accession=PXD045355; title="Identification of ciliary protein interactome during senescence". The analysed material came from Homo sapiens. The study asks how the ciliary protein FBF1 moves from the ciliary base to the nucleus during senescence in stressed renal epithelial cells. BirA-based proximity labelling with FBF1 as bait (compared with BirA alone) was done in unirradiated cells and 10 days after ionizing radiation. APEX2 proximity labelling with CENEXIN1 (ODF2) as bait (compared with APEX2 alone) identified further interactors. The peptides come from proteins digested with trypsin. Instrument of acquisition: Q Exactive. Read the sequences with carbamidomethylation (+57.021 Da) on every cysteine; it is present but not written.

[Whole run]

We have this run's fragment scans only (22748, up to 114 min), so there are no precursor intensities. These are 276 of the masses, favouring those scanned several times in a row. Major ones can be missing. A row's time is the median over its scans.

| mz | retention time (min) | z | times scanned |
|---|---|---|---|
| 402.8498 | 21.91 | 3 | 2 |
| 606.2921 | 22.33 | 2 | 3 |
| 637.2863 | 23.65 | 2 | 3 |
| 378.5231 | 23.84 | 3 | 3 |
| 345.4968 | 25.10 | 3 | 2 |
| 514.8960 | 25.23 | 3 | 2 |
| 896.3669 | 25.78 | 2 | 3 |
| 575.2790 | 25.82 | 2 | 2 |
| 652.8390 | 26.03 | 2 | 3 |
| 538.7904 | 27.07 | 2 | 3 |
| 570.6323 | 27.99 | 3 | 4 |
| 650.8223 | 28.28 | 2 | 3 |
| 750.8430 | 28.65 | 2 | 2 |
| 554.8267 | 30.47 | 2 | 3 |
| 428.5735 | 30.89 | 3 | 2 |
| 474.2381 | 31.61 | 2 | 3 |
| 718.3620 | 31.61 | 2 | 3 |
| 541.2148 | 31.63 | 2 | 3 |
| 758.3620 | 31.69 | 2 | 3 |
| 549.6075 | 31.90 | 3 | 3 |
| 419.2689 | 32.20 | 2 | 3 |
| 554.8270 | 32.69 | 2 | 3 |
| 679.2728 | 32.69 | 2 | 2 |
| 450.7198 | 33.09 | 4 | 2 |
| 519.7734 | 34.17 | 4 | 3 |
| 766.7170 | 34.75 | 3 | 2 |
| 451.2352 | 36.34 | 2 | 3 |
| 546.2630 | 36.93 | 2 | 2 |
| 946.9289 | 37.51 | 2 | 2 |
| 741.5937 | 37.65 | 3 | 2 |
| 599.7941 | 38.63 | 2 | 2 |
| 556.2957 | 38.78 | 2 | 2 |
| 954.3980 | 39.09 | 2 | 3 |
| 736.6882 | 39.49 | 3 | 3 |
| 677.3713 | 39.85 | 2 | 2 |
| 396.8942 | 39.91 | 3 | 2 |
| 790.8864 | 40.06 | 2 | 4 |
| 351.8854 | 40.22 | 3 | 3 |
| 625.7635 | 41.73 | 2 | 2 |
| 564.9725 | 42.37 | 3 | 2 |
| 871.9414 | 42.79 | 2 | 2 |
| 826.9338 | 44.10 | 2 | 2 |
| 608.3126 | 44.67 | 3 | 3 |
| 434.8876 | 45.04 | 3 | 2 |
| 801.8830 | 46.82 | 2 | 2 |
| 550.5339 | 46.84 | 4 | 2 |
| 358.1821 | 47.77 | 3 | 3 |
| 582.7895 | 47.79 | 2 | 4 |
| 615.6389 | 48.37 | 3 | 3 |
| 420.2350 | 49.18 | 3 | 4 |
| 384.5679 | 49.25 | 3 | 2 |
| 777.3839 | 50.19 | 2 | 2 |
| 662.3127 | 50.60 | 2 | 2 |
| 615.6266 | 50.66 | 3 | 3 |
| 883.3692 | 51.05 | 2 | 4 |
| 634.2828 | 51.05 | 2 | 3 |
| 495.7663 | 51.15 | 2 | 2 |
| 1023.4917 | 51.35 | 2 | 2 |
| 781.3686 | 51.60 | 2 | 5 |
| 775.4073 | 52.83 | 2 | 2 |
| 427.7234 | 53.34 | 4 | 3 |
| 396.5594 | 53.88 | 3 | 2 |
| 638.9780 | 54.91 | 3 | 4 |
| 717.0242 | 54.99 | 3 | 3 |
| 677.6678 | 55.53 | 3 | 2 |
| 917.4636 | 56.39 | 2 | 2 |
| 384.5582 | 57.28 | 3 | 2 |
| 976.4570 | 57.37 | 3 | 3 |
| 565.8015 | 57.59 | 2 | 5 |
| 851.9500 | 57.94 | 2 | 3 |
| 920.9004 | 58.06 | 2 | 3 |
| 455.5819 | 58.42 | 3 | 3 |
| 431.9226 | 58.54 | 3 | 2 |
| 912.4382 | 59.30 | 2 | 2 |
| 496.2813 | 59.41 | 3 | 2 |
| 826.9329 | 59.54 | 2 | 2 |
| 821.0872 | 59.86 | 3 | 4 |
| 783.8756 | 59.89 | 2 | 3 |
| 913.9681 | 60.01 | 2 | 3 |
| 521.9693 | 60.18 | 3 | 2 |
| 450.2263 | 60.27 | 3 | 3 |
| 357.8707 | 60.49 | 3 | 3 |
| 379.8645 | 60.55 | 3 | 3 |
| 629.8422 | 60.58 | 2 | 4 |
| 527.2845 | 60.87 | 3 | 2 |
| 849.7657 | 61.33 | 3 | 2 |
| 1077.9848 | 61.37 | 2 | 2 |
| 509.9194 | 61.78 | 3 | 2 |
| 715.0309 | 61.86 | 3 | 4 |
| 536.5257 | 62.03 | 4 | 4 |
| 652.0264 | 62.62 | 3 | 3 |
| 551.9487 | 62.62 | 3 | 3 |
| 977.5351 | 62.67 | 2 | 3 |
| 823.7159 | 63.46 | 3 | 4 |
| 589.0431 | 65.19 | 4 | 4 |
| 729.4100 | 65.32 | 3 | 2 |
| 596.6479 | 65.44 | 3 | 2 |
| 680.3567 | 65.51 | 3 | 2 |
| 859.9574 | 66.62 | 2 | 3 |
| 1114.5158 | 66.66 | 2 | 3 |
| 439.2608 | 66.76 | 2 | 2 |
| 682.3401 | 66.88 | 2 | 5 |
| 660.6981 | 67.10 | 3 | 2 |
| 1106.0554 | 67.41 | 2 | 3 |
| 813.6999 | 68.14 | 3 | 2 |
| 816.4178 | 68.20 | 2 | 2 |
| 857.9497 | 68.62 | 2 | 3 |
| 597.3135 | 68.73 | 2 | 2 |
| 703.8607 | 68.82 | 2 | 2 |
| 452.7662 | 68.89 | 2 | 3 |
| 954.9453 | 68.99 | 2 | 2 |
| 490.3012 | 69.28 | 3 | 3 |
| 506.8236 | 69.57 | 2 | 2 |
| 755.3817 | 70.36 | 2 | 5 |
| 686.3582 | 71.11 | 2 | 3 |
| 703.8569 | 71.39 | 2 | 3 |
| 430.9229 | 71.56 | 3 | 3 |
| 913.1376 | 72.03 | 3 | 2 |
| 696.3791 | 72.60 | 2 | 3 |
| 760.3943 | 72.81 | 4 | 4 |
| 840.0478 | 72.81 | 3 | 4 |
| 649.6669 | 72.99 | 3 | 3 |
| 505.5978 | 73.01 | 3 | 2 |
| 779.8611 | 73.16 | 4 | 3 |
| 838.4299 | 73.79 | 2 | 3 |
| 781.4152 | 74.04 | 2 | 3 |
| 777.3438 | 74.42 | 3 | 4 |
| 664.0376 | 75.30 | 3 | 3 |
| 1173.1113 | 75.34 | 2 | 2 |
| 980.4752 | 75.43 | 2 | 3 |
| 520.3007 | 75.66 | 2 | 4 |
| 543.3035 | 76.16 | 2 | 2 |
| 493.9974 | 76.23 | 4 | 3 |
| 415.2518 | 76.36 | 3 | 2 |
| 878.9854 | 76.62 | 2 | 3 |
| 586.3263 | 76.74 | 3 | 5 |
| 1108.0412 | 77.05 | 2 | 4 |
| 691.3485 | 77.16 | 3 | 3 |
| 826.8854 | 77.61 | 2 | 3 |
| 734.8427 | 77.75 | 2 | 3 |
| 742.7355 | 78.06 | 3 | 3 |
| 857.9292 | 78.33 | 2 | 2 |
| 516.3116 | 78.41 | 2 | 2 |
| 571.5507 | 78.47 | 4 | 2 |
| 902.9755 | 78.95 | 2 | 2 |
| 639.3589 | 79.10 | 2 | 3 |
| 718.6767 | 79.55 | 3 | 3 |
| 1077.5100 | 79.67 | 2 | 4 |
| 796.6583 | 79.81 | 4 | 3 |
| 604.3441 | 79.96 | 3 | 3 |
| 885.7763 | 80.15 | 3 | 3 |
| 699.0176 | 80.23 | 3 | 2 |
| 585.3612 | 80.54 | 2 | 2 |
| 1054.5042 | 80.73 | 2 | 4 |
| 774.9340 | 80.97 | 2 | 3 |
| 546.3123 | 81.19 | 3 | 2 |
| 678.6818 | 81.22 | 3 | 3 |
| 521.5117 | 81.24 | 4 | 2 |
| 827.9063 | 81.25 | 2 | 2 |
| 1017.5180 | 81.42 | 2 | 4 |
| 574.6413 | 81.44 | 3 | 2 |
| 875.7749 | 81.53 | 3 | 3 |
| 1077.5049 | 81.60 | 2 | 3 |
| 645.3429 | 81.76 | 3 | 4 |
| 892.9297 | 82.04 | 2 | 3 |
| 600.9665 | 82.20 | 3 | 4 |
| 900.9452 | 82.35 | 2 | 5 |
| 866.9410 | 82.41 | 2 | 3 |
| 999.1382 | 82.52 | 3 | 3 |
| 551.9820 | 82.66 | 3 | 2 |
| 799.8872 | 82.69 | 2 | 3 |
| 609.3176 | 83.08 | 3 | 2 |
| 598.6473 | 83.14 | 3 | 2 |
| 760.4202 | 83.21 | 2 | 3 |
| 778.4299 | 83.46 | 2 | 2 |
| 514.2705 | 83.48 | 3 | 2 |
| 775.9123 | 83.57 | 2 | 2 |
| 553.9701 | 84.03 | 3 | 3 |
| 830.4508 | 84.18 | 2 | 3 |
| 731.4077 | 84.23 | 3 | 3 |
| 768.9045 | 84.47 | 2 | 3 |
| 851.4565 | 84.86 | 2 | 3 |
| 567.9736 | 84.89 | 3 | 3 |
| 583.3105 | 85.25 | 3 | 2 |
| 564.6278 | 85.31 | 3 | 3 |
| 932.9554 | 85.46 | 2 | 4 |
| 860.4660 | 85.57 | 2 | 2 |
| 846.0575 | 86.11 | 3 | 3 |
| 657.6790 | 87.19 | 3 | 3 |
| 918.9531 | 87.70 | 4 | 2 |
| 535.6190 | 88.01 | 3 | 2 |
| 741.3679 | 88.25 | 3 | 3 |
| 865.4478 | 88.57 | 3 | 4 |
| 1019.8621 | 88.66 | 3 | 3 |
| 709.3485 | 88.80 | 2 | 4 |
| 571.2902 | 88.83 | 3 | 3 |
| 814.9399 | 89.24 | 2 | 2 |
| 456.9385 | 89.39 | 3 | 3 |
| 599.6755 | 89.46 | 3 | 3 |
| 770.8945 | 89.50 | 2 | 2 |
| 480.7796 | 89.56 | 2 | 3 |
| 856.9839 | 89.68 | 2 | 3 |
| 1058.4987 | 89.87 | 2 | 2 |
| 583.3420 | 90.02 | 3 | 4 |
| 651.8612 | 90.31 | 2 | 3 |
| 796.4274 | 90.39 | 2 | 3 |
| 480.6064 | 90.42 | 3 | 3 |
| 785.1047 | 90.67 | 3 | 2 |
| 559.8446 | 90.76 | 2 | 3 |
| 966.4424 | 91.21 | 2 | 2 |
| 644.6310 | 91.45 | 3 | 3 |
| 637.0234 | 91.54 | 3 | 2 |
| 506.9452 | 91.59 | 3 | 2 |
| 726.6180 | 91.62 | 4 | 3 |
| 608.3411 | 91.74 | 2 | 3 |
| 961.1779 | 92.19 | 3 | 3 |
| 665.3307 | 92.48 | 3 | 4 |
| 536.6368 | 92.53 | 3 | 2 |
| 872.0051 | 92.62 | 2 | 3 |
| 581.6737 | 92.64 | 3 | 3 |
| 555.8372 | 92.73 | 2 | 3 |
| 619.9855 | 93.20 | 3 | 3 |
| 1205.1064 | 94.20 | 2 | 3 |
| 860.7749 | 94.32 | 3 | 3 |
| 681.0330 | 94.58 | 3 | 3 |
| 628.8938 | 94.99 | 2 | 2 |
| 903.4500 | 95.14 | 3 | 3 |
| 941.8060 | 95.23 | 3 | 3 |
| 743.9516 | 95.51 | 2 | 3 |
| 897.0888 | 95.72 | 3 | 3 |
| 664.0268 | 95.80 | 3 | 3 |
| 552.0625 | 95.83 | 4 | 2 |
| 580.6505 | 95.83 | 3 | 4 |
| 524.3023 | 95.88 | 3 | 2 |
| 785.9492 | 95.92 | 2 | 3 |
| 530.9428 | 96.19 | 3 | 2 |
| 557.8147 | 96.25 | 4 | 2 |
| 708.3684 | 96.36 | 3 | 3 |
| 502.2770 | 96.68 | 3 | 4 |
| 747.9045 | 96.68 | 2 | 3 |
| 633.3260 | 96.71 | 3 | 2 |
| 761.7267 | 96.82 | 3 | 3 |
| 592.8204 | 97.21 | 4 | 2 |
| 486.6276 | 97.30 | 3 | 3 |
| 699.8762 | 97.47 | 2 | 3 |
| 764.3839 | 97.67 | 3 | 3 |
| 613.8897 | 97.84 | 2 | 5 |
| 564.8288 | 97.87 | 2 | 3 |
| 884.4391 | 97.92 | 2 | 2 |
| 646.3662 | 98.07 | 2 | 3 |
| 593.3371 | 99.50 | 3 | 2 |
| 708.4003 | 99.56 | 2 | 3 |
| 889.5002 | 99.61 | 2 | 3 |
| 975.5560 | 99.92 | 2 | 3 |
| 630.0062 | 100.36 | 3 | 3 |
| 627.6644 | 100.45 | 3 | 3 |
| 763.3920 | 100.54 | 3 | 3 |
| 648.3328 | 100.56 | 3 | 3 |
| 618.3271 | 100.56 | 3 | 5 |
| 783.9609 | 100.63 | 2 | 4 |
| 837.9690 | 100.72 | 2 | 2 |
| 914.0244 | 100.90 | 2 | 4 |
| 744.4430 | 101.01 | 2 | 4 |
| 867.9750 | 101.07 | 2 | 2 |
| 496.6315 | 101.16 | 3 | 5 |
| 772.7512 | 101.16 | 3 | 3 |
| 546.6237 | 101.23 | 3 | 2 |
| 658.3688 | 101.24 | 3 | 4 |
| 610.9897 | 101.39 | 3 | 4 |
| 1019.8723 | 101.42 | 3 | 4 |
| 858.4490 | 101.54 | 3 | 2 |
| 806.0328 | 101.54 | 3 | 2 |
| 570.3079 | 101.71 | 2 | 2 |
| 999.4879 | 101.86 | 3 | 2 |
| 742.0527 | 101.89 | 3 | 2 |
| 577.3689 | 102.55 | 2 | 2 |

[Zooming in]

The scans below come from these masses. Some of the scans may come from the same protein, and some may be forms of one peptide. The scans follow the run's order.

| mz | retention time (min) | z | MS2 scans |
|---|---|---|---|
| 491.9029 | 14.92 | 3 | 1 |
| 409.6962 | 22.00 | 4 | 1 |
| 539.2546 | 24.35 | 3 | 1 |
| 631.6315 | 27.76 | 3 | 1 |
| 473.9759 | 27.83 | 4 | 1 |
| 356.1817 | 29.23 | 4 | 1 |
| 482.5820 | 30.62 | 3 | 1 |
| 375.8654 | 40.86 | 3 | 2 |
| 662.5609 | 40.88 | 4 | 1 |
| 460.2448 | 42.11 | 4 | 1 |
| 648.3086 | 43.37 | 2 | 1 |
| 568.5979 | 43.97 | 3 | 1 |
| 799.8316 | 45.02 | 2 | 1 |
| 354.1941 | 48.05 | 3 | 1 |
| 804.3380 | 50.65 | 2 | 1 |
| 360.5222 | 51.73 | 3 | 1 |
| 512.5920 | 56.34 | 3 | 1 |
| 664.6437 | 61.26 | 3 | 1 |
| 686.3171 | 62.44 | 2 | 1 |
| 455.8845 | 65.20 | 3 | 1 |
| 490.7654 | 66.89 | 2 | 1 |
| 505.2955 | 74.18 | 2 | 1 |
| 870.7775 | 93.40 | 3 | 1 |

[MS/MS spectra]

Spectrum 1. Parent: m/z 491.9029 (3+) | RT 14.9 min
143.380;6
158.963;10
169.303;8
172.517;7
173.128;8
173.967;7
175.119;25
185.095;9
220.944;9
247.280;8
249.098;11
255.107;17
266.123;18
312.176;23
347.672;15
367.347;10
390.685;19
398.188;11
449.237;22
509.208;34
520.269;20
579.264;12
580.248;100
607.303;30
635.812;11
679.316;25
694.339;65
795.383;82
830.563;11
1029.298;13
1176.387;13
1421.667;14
Peak annotations:
y1 +R 175.119
y2 +H 312.176
y3 +H 449.237
y4 +A 520.269
y5 +S 607.303
y6 +S 694.339
y6^2 347.672
y7 +T 795.383
b2 +HQ 266.123
b4 +DQ 509.208
b4^2 255.107
b5 +A 580.248
b6 +V 679.316
b7^2 +T 390.685
b2-NH3 249.098
Putative peptide: HQDQAVTSSAHHR
Confidence: 99%
Next best: none close
Protein: Centrosomal protein of 170 kDa (CEP170, Q5SW79)

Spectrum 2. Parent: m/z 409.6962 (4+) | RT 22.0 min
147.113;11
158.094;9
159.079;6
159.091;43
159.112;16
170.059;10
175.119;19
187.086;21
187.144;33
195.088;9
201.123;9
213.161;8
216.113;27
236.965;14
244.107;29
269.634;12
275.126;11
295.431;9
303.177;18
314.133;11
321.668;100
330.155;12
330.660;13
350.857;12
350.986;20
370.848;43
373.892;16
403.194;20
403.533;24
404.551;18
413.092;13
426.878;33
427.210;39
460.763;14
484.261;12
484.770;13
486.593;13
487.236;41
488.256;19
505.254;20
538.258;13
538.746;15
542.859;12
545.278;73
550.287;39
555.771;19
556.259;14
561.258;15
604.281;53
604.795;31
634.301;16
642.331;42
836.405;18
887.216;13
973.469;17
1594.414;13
Peak annotations:
y1 +R 175.119
y3 +AG 303.177
y5 +GQ 488.256
y6 +G 545.278
y7 +P 642.331
y7^2 321.668
y9 +GH 836.405
y10 +H 973.469
y10^2 487.236
y11^2 +H 555.771
y11^3 370.848
y12^3 +P 403.194
y13^3 +A 426.878
y1-NH3 158.094
int. HG 195.088
int. GW-CO 216.113
int. GW 244.107
int. HH 275.126
imm. W 159.091
y13^3 13C 427.210
Putative peptide: GGGWAPHHGHPGGQAGR
Confidence: 99%
Next best: none close
Protein: Transcription factor Gibbin (AHDC1, Q5TGY3)

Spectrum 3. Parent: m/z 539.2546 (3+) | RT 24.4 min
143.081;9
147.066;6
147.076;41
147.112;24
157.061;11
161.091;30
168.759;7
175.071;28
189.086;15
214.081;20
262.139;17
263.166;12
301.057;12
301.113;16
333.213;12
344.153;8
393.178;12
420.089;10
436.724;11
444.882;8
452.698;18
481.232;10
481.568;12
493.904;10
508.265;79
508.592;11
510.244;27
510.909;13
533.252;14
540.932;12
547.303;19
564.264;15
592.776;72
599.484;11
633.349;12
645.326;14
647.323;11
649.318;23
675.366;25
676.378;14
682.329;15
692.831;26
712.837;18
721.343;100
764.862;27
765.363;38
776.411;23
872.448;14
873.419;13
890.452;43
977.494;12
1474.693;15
Peak annotations:
y1 +K 147.112
y2 +D 262.139
y3 +M 393.178
y9^2 564.264
y10^2 +G 592.776
y11^2 +L 649.318
y12^2 +S 692.831
y13^2 +G 721.343
y13^3 481.232
y14^2 +S 764.862
y14^3 510.244
b2 +SS 175.071
y13-NH3^2 712.837
b2-H2O 157.061
b3-H2O 214.081
b4-H2O 301.113
b8-NH3 765.363
a2 147.076
prec-H2O^3 533.252
y13^3 13C 481.568
Putative peptide: SSGSLGHRPSQEMDK
Confidence: 99%
Next best: none close
Protein: Centrosomal protein of 170 kDa (CEP170, Q5SW79)

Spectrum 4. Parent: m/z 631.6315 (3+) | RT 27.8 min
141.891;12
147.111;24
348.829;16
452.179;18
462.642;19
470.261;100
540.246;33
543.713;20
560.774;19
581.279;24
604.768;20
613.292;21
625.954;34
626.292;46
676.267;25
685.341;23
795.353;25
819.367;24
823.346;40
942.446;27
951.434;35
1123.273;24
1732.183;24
Peak annotations:
y1 +K 147.111
y4 +PPE 470.261
y6 +SQ 685.341
y8 +QE 942.446
b5 676.267
b6 +F 823.346
b7 +K 951.434
b8^2 +Q 540.246
b9^2 +E 604.768
y5-NH3 581.279
prec-NH3^3 625.954
prec-NH3^3 13C 626.292
Putative peptide: CREETFKQESQPPEK
Confidence: 99%
Next best: none close
Protein: Centrosomal protein of 170 kDa (CEP170, Q5SW79)

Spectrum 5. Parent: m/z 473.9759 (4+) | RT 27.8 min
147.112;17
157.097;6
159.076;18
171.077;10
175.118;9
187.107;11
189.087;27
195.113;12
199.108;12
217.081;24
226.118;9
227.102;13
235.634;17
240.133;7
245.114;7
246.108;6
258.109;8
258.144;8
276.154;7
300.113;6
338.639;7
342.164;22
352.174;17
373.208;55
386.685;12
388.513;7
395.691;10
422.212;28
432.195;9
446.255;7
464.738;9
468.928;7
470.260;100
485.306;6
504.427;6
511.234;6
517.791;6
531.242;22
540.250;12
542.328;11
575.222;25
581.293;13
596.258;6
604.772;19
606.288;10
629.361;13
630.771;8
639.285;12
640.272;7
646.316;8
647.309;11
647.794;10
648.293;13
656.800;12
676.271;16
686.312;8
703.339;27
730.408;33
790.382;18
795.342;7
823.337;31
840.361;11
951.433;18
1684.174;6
Same neutral mass as scan 4, in a different charge state and at about the same time. Shared peaks include that scan's b5, b6, b7, b8^2, b9^2, y1 and y4.
Peak annotations:
y1 +K 147.112
y2 +E 276.154
y3 +P 373.208
y3^2 187.107
y4 +P 470.260
y4^2 235.634
b2^2 +CR 159.076
b4 +EE 575.222
b5 +T 676.271
b5^2 338.639
b6 +F 823.337
b7 +K 951.433
b8^2 +Q 540.250
b9^2 +E 604.772
b10^2 +S 648.293
y2-H2O 258.144
y5-NH3 581.293
b2-NH3 300.113
b8-H2O^2 531.242
b9-NH3^2 596.258
b10-H2O^2 639.285
a6 795.342
int. ES-CO 189.087
int. PP 195.113
int. PE-CO 199.108
int. ES 217.081
int. QP 226.118
int. PE 227.102
int. QE 258.109
Putative peptide: CREETFKQESQPPEK
Confidence: 99%
Next best: none close
Protein: Centrosomal protein of 170 kDa (CEP170, Q5SW79)

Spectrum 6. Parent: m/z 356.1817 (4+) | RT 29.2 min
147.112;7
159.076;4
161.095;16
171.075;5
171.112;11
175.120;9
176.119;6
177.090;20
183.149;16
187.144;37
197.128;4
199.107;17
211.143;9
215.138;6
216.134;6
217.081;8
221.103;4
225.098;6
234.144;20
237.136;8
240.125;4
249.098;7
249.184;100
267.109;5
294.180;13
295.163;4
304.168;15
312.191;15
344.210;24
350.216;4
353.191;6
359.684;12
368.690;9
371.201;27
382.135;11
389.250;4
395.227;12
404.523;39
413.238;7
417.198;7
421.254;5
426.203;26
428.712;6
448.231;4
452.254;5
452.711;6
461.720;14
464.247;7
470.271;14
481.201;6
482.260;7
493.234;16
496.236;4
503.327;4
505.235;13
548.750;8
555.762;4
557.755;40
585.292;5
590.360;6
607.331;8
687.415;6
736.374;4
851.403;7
Peak annotations:
y1 +K 147.112
y2 +S 234.144
y3 +H 371.201
y4 +V 470.271
y5 +H 607.331
y5^2 304.168
y6 +E 736.374
y6^2 368.690
y7 +D 851.403
y7^2 426.203
y8^2 +A 461.720
y9^2 +S 505.235
y10^2 +T 555.762
b2 +TP 199.107
b3 +L 312.191
b4 +T 413.238
y2-H2O 216.134
y3-H2O 353.191
y4-H2O 452.254
y5-H2O^2 295.163
y6-H2O^2 359.684
y7-H2O^2 417.198
y8-H2O^2 452.711
y9-H2O^2 496.236
b3-H2O 294.180
b4-H2O 395.227
b5-H2O 482.260
a2 171.112
int. DEH 382.135
int. DEHV 481.201
Putative peptide: TPLTSADEHVHSK
Confidence: 99%
Next best: none close
Protein: Centrosomal protein of 170 kDa (CEP170, Q5SW79)

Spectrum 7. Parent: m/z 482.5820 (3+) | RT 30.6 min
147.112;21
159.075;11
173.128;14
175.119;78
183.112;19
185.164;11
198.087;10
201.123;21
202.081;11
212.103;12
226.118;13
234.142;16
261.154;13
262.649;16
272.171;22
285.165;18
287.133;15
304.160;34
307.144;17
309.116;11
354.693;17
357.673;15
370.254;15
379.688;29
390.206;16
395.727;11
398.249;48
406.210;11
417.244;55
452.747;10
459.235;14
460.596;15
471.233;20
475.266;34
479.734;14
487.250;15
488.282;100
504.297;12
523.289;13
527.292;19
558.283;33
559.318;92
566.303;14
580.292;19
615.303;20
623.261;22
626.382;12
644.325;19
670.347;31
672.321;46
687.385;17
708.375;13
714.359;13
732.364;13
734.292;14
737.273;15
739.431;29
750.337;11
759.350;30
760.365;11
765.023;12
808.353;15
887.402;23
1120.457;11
Peak annotations:
y1 +R 175.119
y2 +E 304.160
y3 +I 417.244
y4 +A 488.282
y5 +A 559.318
y6 +Q 687.385
b2 +RQ 285.165
b3 +L 398.249
b4 +C 558.283
b5 +G 615.303
b6 +G 672.321
b7 +S 759.350
b8 +Q 887.402
b9^2 +A 479.734
y2-NH3 287.133
y6-NH3 670.347
a3 370.254
a6 644.325
int. GGS 202.081
Putative peptide: RQLCGGSQAAIER
Confidence: 99%
Next best: none close
Protein: Ran-binding protein 9 (RANBP9, Q96S59)

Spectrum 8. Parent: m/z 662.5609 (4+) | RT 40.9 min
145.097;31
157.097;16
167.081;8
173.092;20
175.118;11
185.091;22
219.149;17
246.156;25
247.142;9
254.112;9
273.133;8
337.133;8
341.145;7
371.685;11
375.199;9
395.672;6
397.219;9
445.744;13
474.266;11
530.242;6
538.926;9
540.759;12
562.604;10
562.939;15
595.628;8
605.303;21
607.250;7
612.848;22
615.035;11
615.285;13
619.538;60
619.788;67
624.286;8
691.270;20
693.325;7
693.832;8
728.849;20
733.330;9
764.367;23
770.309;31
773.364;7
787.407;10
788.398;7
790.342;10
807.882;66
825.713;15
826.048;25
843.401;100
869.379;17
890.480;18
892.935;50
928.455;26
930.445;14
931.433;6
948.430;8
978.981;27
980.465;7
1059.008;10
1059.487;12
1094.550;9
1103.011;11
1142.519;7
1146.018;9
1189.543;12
Peak annotations:
y1 +R 175.118
y2 +A 246.156
y3 +E 375.199
y4 +V 474.266
y5 +M 605.303
y6^2 +H 371.685
y7 +T 843.401
y8 +S 930.445
y10 +PD 1142.519
y12^2 +SR 693.325
y13^2 +A 728.849
y14^2 +A 764.367
y15^2 +S 807.882
y15^3 538.926
y16^3 +A 562.604
y17^2 +V 892.935
y17^3 595.628
y18^2 +A 928.455
y19^2 +T 978.981
y22^2 +SSC 1146.018
y23^2 +S 1189.543
y24^3 +P 825.713
y24^4 619.538
b2 +TA 173.092
b7 691.270
a2 145.097
int. PS-CO 157.097
int. PS-H2O 167.081
int. PS 185.091
y16^3 13C 562.939
y24^4 13C 619.788
y12^2 13C 693.832
y24^3 13C 826.048
Putative peptide: TAPSSSCTAVASAASRPDSTHMVEAR
Confidence: 99%
Next best: none close
Protein: Death-inducer obliterator 1 (DIDO1, Q9BTC0)

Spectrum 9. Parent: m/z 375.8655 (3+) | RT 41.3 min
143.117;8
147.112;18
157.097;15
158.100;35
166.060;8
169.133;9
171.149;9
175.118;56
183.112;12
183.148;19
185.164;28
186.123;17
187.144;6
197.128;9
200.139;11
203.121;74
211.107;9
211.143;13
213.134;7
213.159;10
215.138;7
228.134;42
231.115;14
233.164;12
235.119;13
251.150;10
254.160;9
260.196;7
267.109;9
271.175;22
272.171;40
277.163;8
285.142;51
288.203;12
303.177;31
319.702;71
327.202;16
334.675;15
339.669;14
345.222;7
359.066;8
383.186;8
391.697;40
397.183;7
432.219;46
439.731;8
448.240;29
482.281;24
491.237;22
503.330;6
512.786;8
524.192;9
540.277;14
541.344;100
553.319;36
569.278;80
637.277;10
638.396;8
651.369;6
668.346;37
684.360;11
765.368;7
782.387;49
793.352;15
Peak annotations:
y1 +R 175.118
y3 +AG 303.177
y4 +E 432.219
y5 +H 569.278
y5^2 285.142
y6 +V 668.346
y6^2 334.675
y7 +N 782.387
y7^2 391.697
y8^2 +I 448.240
b2 +MV 231.115
y7-NH3 765.368
y7-NH3^2 383.186
y8-NH3^2 439.731
a2 203.121
int. VI-CO 185.164
int. IN-CO 200.139
int. VI 213.159
int. IN 228.134
int. HE 267.109
int. VIN 327.202
Putative peptide: MVINVHEAGR
Confidence: 99%
Next best: none close
Protein: Hepatocyte growth factor receptor (MET, P08581)

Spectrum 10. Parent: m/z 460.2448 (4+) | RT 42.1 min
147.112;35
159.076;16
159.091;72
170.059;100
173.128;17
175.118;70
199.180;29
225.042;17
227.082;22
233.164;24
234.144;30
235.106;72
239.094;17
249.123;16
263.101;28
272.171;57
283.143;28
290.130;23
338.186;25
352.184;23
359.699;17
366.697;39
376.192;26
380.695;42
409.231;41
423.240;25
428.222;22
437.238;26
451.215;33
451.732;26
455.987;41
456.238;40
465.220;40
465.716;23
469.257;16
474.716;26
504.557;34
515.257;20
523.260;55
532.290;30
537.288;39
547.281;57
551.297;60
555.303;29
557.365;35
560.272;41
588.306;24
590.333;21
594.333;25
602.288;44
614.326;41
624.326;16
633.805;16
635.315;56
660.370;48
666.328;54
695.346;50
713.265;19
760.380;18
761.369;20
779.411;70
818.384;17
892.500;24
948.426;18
Peak annotations:
y1 +R 175.118
y2 +P 272.171
y3 +H 409.231
y4 +Q 537.288
y5 +E 666.328
y6 +L 779.411
y7 +L 892.500
y14^3 532.290
y15^3 +G 551.297
b9-NH3^2 465.220
prec-NH3^4 455.987
imm. W 159.091
prec-NH3^4 13C 456.238
Putative peptide: WGPARPGSHLLEQHPR
Confidence: 99%
Next best: none close
Protein: Ubiquitin carboxyl-terminal hydrolase 54 (USP54, Q70EL1)

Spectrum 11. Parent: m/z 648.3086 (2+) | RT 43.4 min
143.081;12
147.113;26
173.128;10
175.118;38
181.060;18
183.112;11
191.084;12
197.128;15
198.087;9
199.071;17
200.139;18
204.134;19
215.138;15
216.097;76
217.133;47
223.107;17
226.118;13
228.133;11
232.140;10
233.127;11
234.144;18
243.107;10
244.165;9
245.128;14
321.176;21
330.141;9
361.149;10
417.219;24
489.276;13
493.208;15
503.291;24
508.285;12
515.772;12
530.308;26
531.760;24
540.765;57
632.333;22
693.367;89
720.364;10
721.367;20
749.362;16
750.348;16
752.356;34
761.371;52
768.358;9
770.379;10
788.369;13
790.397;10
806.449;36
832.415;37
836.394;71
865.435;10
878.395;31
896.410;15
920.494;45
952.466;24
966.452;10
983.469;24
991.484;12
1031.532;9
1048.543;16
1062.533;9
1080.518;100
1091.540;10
Peak annotations:
y1 +K 147.113
y2 +S 234.144
y3 +S 321.176
y7 749.362
y8 +S 836.394
y9 +F 983.469
y10 +P 1080.518
y10^2 540.765
b2 +SQ 216.097
y9-NH3 966.452
y10-H2O^2 531.760
b2-H2O 198.087
b2-NH3 199.071
Putative peptide: SQPFSGEEISSK
Confidence: 99%
Next best: none close
Protein: Ubiquitin carboxyl-terminal hydrolase 54 (USP54, Q70EL1)

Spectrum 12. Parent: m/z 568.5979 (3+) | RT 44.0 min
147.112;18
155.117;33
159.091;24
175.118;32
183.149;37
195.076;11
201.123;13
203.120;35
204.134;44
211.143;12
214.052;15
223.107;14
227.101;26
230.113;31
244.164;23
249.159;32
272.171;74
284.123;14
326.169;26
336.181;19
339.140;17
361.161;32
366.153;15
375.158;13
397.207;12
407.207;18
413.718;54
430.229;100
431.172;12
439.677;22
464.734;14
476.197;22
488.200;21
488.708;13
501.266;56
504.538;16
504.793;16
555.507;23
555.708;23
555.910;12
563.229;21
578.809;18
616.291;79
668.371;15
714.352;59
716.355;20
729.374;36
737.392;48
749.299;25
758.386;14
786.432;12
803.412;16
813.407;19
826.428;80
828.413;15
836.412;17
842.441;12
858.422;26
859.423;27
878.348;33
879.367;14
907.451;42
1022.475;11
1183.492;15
Peak annotations:
y1 +K 147.112
y2 +G 204.134
y4 +PE 430.229
y5 +A 501.266
y6 +D 616.291
y7 +L 729.374
y8 +P 826.428
y8^2 413.718
b3 +NSH 339.140
b4 +H 476.197
b5 +S 563.229
b6 +W 749.299
b6^2 375.158
b7 +E 878.348
b7^2 439.677
b8^2 +P 488.200
b6-H2O^2 366.153
b7-NH3^2 431.172
int. PL-CO 183.149
int. PL 211.143
int. EP 227.101
int. DAP 284.123
int. PLD 326.169
int. PLDA 397.207
imm. W 159.091
Putative peptide: NSHHSWEPLDAPEGK
Confidence: 99%
Next best: none close
Protein: Ubiquitin carboxyl-terminal hydrolase 54 (USP54, Q70EL1)

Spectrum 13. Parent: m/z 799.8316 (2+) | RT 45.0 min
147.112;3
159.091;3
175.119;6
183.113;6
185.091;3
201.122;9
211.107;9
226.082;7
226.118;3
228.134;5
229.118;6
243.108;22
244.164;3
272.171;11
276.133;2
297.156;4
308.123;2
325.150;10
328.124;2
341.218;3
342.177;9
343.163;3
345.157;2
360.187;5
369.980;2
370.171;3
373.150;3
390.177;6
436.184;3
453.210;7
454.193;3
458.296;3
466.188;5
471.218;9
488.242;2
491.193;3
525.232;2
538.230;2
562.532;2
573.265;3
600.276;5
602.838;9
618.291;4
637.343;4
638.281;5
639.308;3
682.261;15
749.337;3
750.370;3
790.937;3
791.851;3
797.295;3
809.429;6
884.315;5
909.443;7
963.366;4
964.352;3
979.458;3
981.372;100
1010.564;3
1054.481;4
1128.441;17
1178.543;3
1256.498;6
Peak annotations:
y1 +R 175.119
y3 +CM 466.188
y5 +SE 682.261
y6 +D 797.295
y7 +S 884.315
y8 +P 981.372
y8^2 491.193
y9 +F 1128.441
y10 +Q 1256.498
b2 +EV 229.118
b3 +N 343.163
b4 +Q 471.218
b5 +F 618.291
y8-H2O 963.366
y8-NH3 964.352
b2-H2O 211.107
b3-H2O 325.150
b4-H2O 453.210
b4-NH3 454.193
b5-H2O 600.276
a2 201.122
int. PS 185.091
int. NQ 243.108
int. QF 276.133
int. VNQ 342.177
int. NQF 390.177
Putative peptide: EVNQFPSDSECMR
Confidence: 99%
Next best: none close
Protein: Ankyrin repeat domain-containing protein 17 (ANKRD17, O75179)

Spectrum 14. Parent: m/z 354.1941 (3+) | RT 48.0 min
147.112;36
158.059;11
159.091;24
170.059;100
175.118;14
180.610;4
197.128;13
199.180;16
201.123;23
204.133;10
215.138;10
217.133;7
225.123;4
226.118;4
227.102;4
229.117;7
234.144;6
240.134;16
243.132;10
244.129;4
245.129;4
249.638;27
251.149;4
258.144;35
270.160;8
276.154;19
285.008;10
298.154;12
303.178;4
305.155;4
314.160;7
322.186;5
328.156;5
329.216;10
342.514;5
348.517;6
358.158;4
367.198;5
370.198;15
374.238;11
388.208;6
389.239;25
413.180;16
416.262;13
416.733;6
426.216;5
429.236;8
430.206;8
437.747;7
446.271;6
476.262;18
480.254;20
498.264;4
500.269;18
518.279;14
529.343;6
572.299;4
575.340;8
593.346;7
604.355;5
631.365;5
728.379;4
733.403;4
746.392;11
Peak annotations:
y1 +K 147.112
y2 +E 276.154
y3 +L 389.239
y4 +E 518.279
y5 +I 631.365
y6 +D 746.392
y7^2 +K 437.747
b3 +WKD 430.206
y2-H2O 258.144
y4-H2O 500.269
y6-H2O 728.379
y7-NH3^2 429.236
b2-NH3 298.154
b3-NH3 413.180
b5-NH3^2 328.156
prec-NH3^3 348.517
int. DIE 358.158
imm. W 159.091
Putative peptide: WKDIELEK
Confidence: 99%
Next best: none close
Protein: ADP-ribosylation factor GTPase-activating protein 1 (ARFGAP1, Q8N6T3)

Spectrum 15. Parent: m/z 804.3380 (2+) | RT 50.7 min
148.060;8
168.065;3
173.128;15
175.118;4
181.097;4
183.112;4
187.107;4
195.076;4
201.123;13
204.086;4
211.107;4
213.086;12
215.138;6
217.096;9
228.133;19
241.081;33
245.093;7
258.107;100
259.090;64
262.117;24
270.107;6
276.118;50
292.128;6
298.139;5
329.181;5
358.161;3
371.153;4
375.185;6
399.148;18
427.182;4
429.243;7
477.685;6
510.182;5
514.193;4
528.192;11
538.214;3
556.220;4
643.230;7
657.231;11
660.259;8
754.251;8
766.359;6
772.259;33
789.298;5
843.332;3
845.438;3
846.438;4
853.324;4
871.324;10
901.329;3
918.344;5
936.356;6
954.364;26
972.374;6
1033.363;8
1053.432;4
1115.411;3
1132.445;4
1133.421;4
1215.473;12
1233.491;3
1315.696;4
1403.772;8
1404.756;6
Peak annotations:
y1 +E 148.060
y2 +Q 276.118
y3 +V 375.185
b2 +FN 262.117
b6 660.259
b7 +E 789.298
b8 +E 918.344
b9 +D 1033.363
b10 +V 1132.445
b11 +T 1233.491
y2-H2O 258.107
y2-NH3 259.090
y3-NH3 358.161
b2-NH3 245.093
b5-NH3 514.193
b6-NH3 643.230
b10-NH3 1115.411
b11-H2O 1215.473
int. VT-CO 173.128
int. VT-H2O 183.112
int. VT 201.123
int. PD 213.086
int. VQ 228.133
int. PDG 270.107
int. TVQ 329.181
int. PDGE 399.148
int. PDGEE 528.192
int. PDGEEE 657.231
Putative peptide: FNPDGEEEDVTVQE
Confidence: 99%
Next best: none close
Protein: Centrosomal protein of 170 kDa (CEP170, Q5SW79)

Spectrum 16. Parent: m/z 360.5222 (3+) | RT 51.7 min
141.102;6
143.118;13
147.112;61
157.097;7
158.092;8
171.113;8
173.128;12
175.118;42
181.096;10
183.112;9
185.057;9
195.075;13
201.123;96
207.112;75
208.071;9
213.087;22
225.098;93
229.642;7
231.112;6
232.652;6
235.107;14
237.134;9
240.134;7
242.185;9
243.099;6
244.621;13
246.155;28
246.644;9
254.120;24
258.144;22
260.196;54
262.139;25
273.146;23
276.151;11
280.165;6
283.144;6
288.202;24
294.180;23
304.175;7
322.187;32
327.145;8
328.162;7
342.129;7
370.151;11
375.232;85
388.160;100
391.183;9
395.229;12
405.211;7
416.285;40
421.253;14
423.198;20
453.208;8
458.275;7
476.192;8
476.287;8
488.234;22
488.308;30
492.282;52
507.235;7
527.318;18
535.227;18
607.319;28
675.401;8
Peak annotations:
y1 +K 147.112
y2 +L 260.196
y4 +GV 416.285
b2 +SH 225.098
b3 +Y 388.160
b4 +F 535.227
y2-H2O 242.185
y5-H2O 527.318
b3-H2O 370.151
a4 507.235
Putative peptide: SHYFEGVLK
Confidence: 99%
Next best: none close
Protein: 5'-AMP-activated protein kinase subunit gamma-1 (PRKAG1, P54619)

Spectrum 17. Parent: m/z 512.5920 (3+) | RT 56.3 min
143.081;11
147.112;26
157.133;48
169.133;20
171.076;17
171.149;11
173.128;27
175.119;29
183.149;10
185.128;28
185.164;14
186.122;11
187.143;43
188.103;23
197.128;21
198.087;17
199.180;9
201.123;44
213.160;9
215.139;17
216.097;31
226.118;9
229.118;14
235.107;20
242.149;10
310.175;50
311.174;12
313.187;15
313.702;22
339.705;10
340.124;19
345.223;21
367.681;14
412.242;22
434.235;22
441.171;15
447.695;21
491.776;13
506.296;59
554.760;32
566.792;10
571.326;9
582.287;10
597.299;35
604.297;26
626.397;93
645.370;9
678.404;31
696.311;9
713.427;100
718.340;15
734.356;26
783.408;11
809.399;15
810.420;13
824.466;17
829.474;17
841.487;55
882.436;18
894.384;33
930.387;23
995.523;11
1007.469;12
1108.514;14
Peak annotations:
y1 +R 175.119
y4 +ATS 434.235
y5 +Y 597.299
y6 +H 734.356
y6^2 367.681
y7 +C 894.384
y7^2 447.695
y8 +L 1007.469
y9 +T 1108.514
y9^2 554.760
y10^2 +V 604.297
b2 +NT 216.097
b2-H2O 198.087
b3-H2O 311.174
a2 188.103
Putative peptide: NTLVTLCHYATSR
Confidence: 99%
Next best: none close
Protein: 25-hydroxyvitamin D-1 alpha hydroxylase, mitochondrial (CYP27B1, O15528)
Likely also present: ALQSPALGLR [z=2] - b2 185.128, b3 313.187, y3 345.223, y6 626.397, y7 713.427, y8 841.487

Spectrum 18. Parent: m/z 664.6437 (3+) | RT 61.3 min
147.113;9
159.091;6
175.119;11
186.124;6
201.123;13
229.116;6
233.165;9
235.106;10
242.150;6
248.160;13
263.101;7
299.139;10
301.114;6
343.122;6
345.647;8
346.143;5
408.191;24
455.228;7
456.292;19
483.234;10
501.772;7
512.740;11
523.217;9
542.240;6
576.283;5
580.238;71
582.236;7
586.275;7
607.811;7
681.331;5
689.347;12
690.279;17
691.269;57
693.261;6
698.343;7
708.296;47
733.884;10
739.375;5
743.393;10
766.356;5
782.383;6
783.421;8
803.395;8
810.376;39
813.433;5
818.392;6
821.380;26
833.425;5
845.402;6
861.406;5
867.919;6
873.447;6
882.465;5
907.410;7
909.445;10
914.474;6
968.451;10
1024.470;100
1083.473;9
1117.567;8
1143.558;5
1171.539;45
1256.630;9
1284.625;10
Peak annotations:
y1 +K 147.113
y2 +T 248.160
y3 +C 408.191
y4 +D 523.217
y5 +G 580.238
y6 +Q 708.296
y7 +L 821.380
y8 +F 968.451
y9 +D 1083.473
y9^2 542.240
b3 +YYR 483.234
b5 +PT 681.331
b6 +E 810.376
b7 +V 909.445
b7^2 455.228
b8 +D 1024.470
b8^2 512.740
b9 +F 1171.539
b9^2 586.275
b10 +L 1284.625
y6-NH3 691.269
y6-H2O^2 345.647
y6-NH3^2 346.143
a2 299.139
a6 782.383
a10 1256.630
int. EV-CO 201.123
int. EV 229.116
int. DF-CO 235.106
int. LQ 242.150
int. DF 263.101
int. QGD 301.114
Putative peptide: YYRPTEVDFLQGDCTK
Confidence: 99%
Next best: none close
Protein: GDP-mannose 4,6 dehydratase (GMDS, O60547)

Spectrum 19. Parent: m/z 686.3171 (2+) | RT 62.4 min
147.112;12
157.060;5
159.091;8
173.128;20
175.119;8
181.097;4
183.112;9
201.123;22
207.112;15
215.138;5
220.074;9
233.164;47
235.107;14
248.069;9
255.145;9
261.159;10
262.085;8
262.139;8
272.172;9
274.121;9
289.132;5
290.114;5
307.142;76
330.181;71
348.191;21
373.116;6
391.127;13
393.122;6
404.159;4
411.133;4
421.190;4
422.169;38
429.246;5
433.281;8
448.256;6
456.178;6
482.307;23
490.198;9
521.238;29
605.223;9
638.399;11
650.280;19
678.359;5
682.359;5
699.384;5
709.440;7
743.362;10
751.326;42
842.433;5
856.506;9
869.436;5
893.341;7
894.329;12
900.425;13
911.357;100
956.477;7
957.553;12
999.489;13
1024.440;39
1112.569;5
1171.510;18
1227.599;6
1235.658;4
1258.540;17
Peak annotations:
y1 +K 147.112
y2 +C 307.142
y3 +D 422.169
y4 +V 521.238
y5 +E 650.280
y6 +T 751.326
y7 +C 911.357
y7^2 456.178
y8 +I 1024.440
y9 +F 1171.510
y10 +S 1258.540
b2 +LS 201.123
b3 +F 348.191
y2-H2O 289.132
y2-NH3 290.114
y3-H2O 404.159
y7-H2O 893.341
y7-NH3 894.329
b2-H2O 183.112
b3-H2O 330.181
a2 173.128
int. SF-CO 207.112
int. FI-CO 233.164
int. SF 235.107
int. FI 261.159
int. CT 262.085
int. IC 274.121
int. CTE-H2O 373.116
int. CTE 391.127
int. FIC 421.190
int. CTEV 490.198
Putative peptide: LSFICTEVDCK
Confidence: 99%
Next best: none close
Protein: Fermitin family homolog 2 (FERMT2, Q96AC1)

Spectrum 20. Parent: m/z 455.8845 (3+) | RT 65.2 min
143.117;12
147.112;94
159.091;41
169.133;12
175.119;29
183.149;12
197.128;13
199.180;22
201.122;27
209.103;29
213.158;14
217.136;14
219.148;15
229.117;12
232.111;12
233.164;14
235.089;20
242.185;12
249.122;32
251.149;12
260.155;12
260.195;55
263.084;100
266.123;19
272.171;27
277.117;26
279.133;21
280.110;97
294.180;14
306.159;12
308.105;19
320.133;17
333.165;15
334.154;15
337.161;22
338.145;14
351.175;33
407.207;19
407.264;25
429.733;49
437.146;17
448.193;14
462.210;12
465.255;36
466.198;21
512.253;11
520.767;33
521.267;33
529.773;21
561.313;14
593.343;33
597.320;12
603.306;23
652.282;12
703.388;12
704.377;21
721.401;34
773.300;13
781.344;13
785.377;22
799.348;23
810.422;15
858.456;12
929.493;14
Peak annotations:
y1 +K 147.112
y2 +L 260.195
y3 +F 407.264
y4 +W 593.343
y5 +Q 721.401
y6 +H 858.456
y6^2 429.733
y7 +A 929.493
y7^2 465.255
y8^2 +E 529.773
y9^2 +F 603.306
b2 +CF 308.105
b3 +E 437.146
b6 +AHQ 773.300
y2-H2O 242.185
y5-NH3 704.377
y8-H2O^2 520.767
a2 280.110
int. AH 209.103
int. FE-CO 249.122
int. HQ 266.123
int. FE 277.117
int. WF-CO 306.159
int. EAH-H2O 320.133
int. WF 334.154
int. AHQ 337.161
int. EAH 338.145
int. QWF 462.210
imm. W 159.091
y8-H2O^2 13C 521.267
Putative peptide: CFEAHQWFLK
Confidence: 99%
Next best: none close
Protein: Protein PML (PML, P29590)

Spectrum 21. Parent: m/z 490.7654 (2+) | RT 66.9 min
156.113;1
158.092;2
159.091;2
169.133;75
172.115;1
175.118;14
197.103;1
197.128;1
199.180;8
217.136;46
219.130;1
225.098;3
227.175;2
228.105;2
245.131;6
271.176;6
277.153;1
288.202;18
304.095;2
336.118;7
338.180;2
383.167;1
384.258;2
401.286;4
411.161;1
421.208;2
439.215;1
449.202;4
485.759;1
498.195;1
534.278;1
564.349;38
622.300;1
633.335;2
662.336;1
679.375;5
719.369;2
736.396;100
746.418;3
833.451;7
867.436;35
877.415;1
Peak annotations:
y1 +R 175.118
y2 +L 288.202
y3 +L 401.286
y4 +Y 564.349
y5 +D 679.375
y6 +G 736.396
y7 +M 867.436
b2 +LM 245.131
y1-NH3 158.092
y2-NH3 271.176
y3-NH3 384.258
y6-NH3 719.369
a2 217.136
int. LL-CO 199.180
int. LL 227.175
int. YL 277.153
int. MGD 304.095
int. GDY 336.118
int. GDYL 449.202
Putative peptide: LMGDYLLR
Confidence: 99%
Next best: none close
Protein: Protein ZNRD2 (ZNRD2, O60232)

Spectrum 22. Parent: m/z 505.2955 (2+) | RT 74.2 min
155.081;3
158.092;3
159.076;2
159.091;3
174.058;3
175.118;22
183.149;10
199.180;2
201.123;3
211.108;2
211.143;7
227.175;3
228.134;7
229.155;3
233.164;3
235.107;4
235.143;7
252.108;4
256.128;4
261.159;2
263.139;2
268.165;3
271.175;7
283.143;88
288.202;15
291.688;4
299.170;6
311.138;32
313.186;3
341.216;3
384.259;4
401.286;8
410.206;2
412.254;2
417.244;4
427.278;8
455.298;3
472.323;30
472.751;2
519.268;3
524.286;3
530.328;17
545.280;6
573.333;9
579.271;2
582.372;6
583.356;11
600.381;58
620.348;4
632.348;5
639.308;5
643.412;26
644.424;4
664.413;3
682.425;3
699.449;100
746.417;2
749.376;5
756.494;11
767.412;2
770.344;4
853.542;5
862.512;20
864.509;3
Peak annotations:
y1 +R 175.118
y2 +L 288.202
y3 +L 401.286
y4 +A 472.323
y5 +Q 600.381
y6 +V 699.449
y7 +Y 862.512
b2 +FY 311.138
b3 +V 410.206
y1-NH3 158.092
y2-NH3 271.175
y3-NH3 384.259
y4-NH3 455.298
y5-NH3 583.356
y6-NH3 682.425
a2 283.143
int. LL-CO 199.180
int. LL 227.175
int. VQ 228.134
int. YV-CO 235.143
int. YV 263.139
int. VQA 299.170
int. QAL 313.186
int. VQAL 412.254
Putative peptide: FYVQALLR
Confidence: 99%
Next best: none close
Protein: Kelch-like ECH-associated protein 1 (KEAP1, Q14145)

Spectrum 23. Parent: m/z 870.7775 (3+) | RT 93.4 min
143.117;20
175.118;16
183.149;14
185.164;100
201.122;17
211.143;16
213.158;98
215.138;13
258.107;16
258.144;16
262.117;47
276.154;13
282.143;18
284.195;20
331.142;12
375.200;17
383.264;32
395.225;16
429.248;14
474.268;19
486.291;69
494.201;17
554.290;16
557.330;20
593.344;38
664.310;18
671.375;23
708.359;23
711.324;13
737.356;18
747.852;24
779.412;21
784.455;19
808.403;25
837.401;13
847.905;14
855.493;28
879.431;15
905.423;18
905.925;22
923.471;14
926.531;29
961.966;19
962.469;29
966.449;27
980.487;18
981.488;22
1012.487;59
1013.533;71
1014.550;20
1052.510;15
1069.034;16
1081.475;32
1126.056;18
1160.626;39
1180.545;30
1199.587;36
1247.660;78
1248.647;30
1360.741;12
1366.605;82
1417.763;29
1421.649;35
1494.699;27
Peak annotations:
y1 +R 175.118
y5 593.344
y6 +D 708.359
y7 +E 837.401
y8 +E 966.449
y9 +D 1081.475
y10 +V 1180.545
y12 +GE 1366.605
y13 +K 1494.699
y13^2 747.852
y15^2 +SI 847.905
y16^2 +D 905.423
y17^2 +L 961.966
y18^2 +T 1012.487
y19^2 +I 1069.034
y20^2 +N 1126.056
y21^2 +F 1199.587
b2 +VL 213.158
b4 +FN 474.268
b6-NH3 671.375
b7-NH3 784.455
a2 185.164
int. SI 201.122
int. IT 215.138
int. DAA 258.107
int. FN 262.117
int. LFN 375.200
y16^2 13C 905.925
y17^2 13C 962.469
Putative peptide: VLFNITLDSIKGEVDEEDAALYR
Confidence: 99%
Next best: none close
Protein: Chaperone Ric-8A (RIC8A, Q9NPQ8)

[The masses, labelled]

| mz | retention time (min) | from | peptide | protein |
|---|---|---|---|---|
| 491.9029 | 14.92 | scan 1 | HQDQAVTSSAHHR | CEP170 |
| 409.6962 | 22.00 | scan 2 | GGGWAPHHGHPGGQAGR | AHDC1 |
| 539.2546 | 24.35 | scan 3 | SSGSLGHRPSQEMDK | CEP170 |
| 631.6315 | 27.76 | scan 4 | CREETFKQESQPPEK | CEP170 |
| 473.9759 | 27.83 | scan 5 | CREETFKQESQPPEK | CEP170 |
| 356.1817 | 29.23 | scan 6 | TPLTSADEHVHSK | CEP170 |
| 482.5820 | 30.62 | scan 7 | RQLCGGSQAAIER | RANBP9 |
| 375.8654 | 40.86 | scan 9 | MVINVHEAGR | MET |
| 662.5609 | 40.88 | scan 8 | TAPSSSCTAVASAASRPDSTHMVEAR | DIDO1 |
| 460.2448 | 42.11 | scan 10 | WGPARPGSHLLEQHPR | USP54 |
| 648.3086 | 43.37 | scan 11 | SQPFSGEEISSK | USP54 |
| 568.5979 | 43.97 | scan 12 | NSHHSWEPLDAPEGK | USP54 |
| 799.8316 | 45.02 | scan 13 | EVNQFPSDSECMR | ANKRD17 |
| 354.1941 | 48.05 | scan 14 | WKDIELEK | ARFGAP1 |
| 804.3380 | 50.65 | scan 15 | FNPDGEEEDVTVQE | CEP170 |
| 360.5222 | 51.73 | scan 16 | SHYFEGVLK | PRKAG1 |
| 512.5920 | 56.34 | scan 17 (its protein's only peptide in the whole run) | NTLVTLCHYATSR | CYP27B1 (rests on one peptide) |
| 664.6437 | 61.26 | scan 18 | YYRPTEVDFLQGDCTK | GMDS |
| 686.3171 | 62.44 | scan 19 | LSFICTEVDCK | FERMT2 |
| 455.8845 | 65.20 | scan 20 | CFEAHQWFLK | PML |
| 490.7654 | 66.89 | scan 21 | LMGDYLLR | ZNRD2 |
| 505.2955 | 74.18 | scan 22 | FYVQALLR | KEAP1 |
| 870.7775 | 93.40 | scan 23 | VLFNITLDSIKGEVDEEDAALYR | RIC8A |

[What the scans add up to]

- Scans 1, 3, 4, 5, 6 and 15: 5 peptides of Centrosomal protein of 170 kDa (CEP170, Q5SW79). These scans cover residues 419-431, 463-477, 776-790, 1055-1067 and 1571-1584 of its 1584 residues.
- Scans 10, 11 and 12: 3 peptides of Ubiquitin carboxyl-terminal hydrolase 54 (USP54, Q70EL1). These scans cover residues 638-653, 727-738 and 984-998 of its 1684 residues.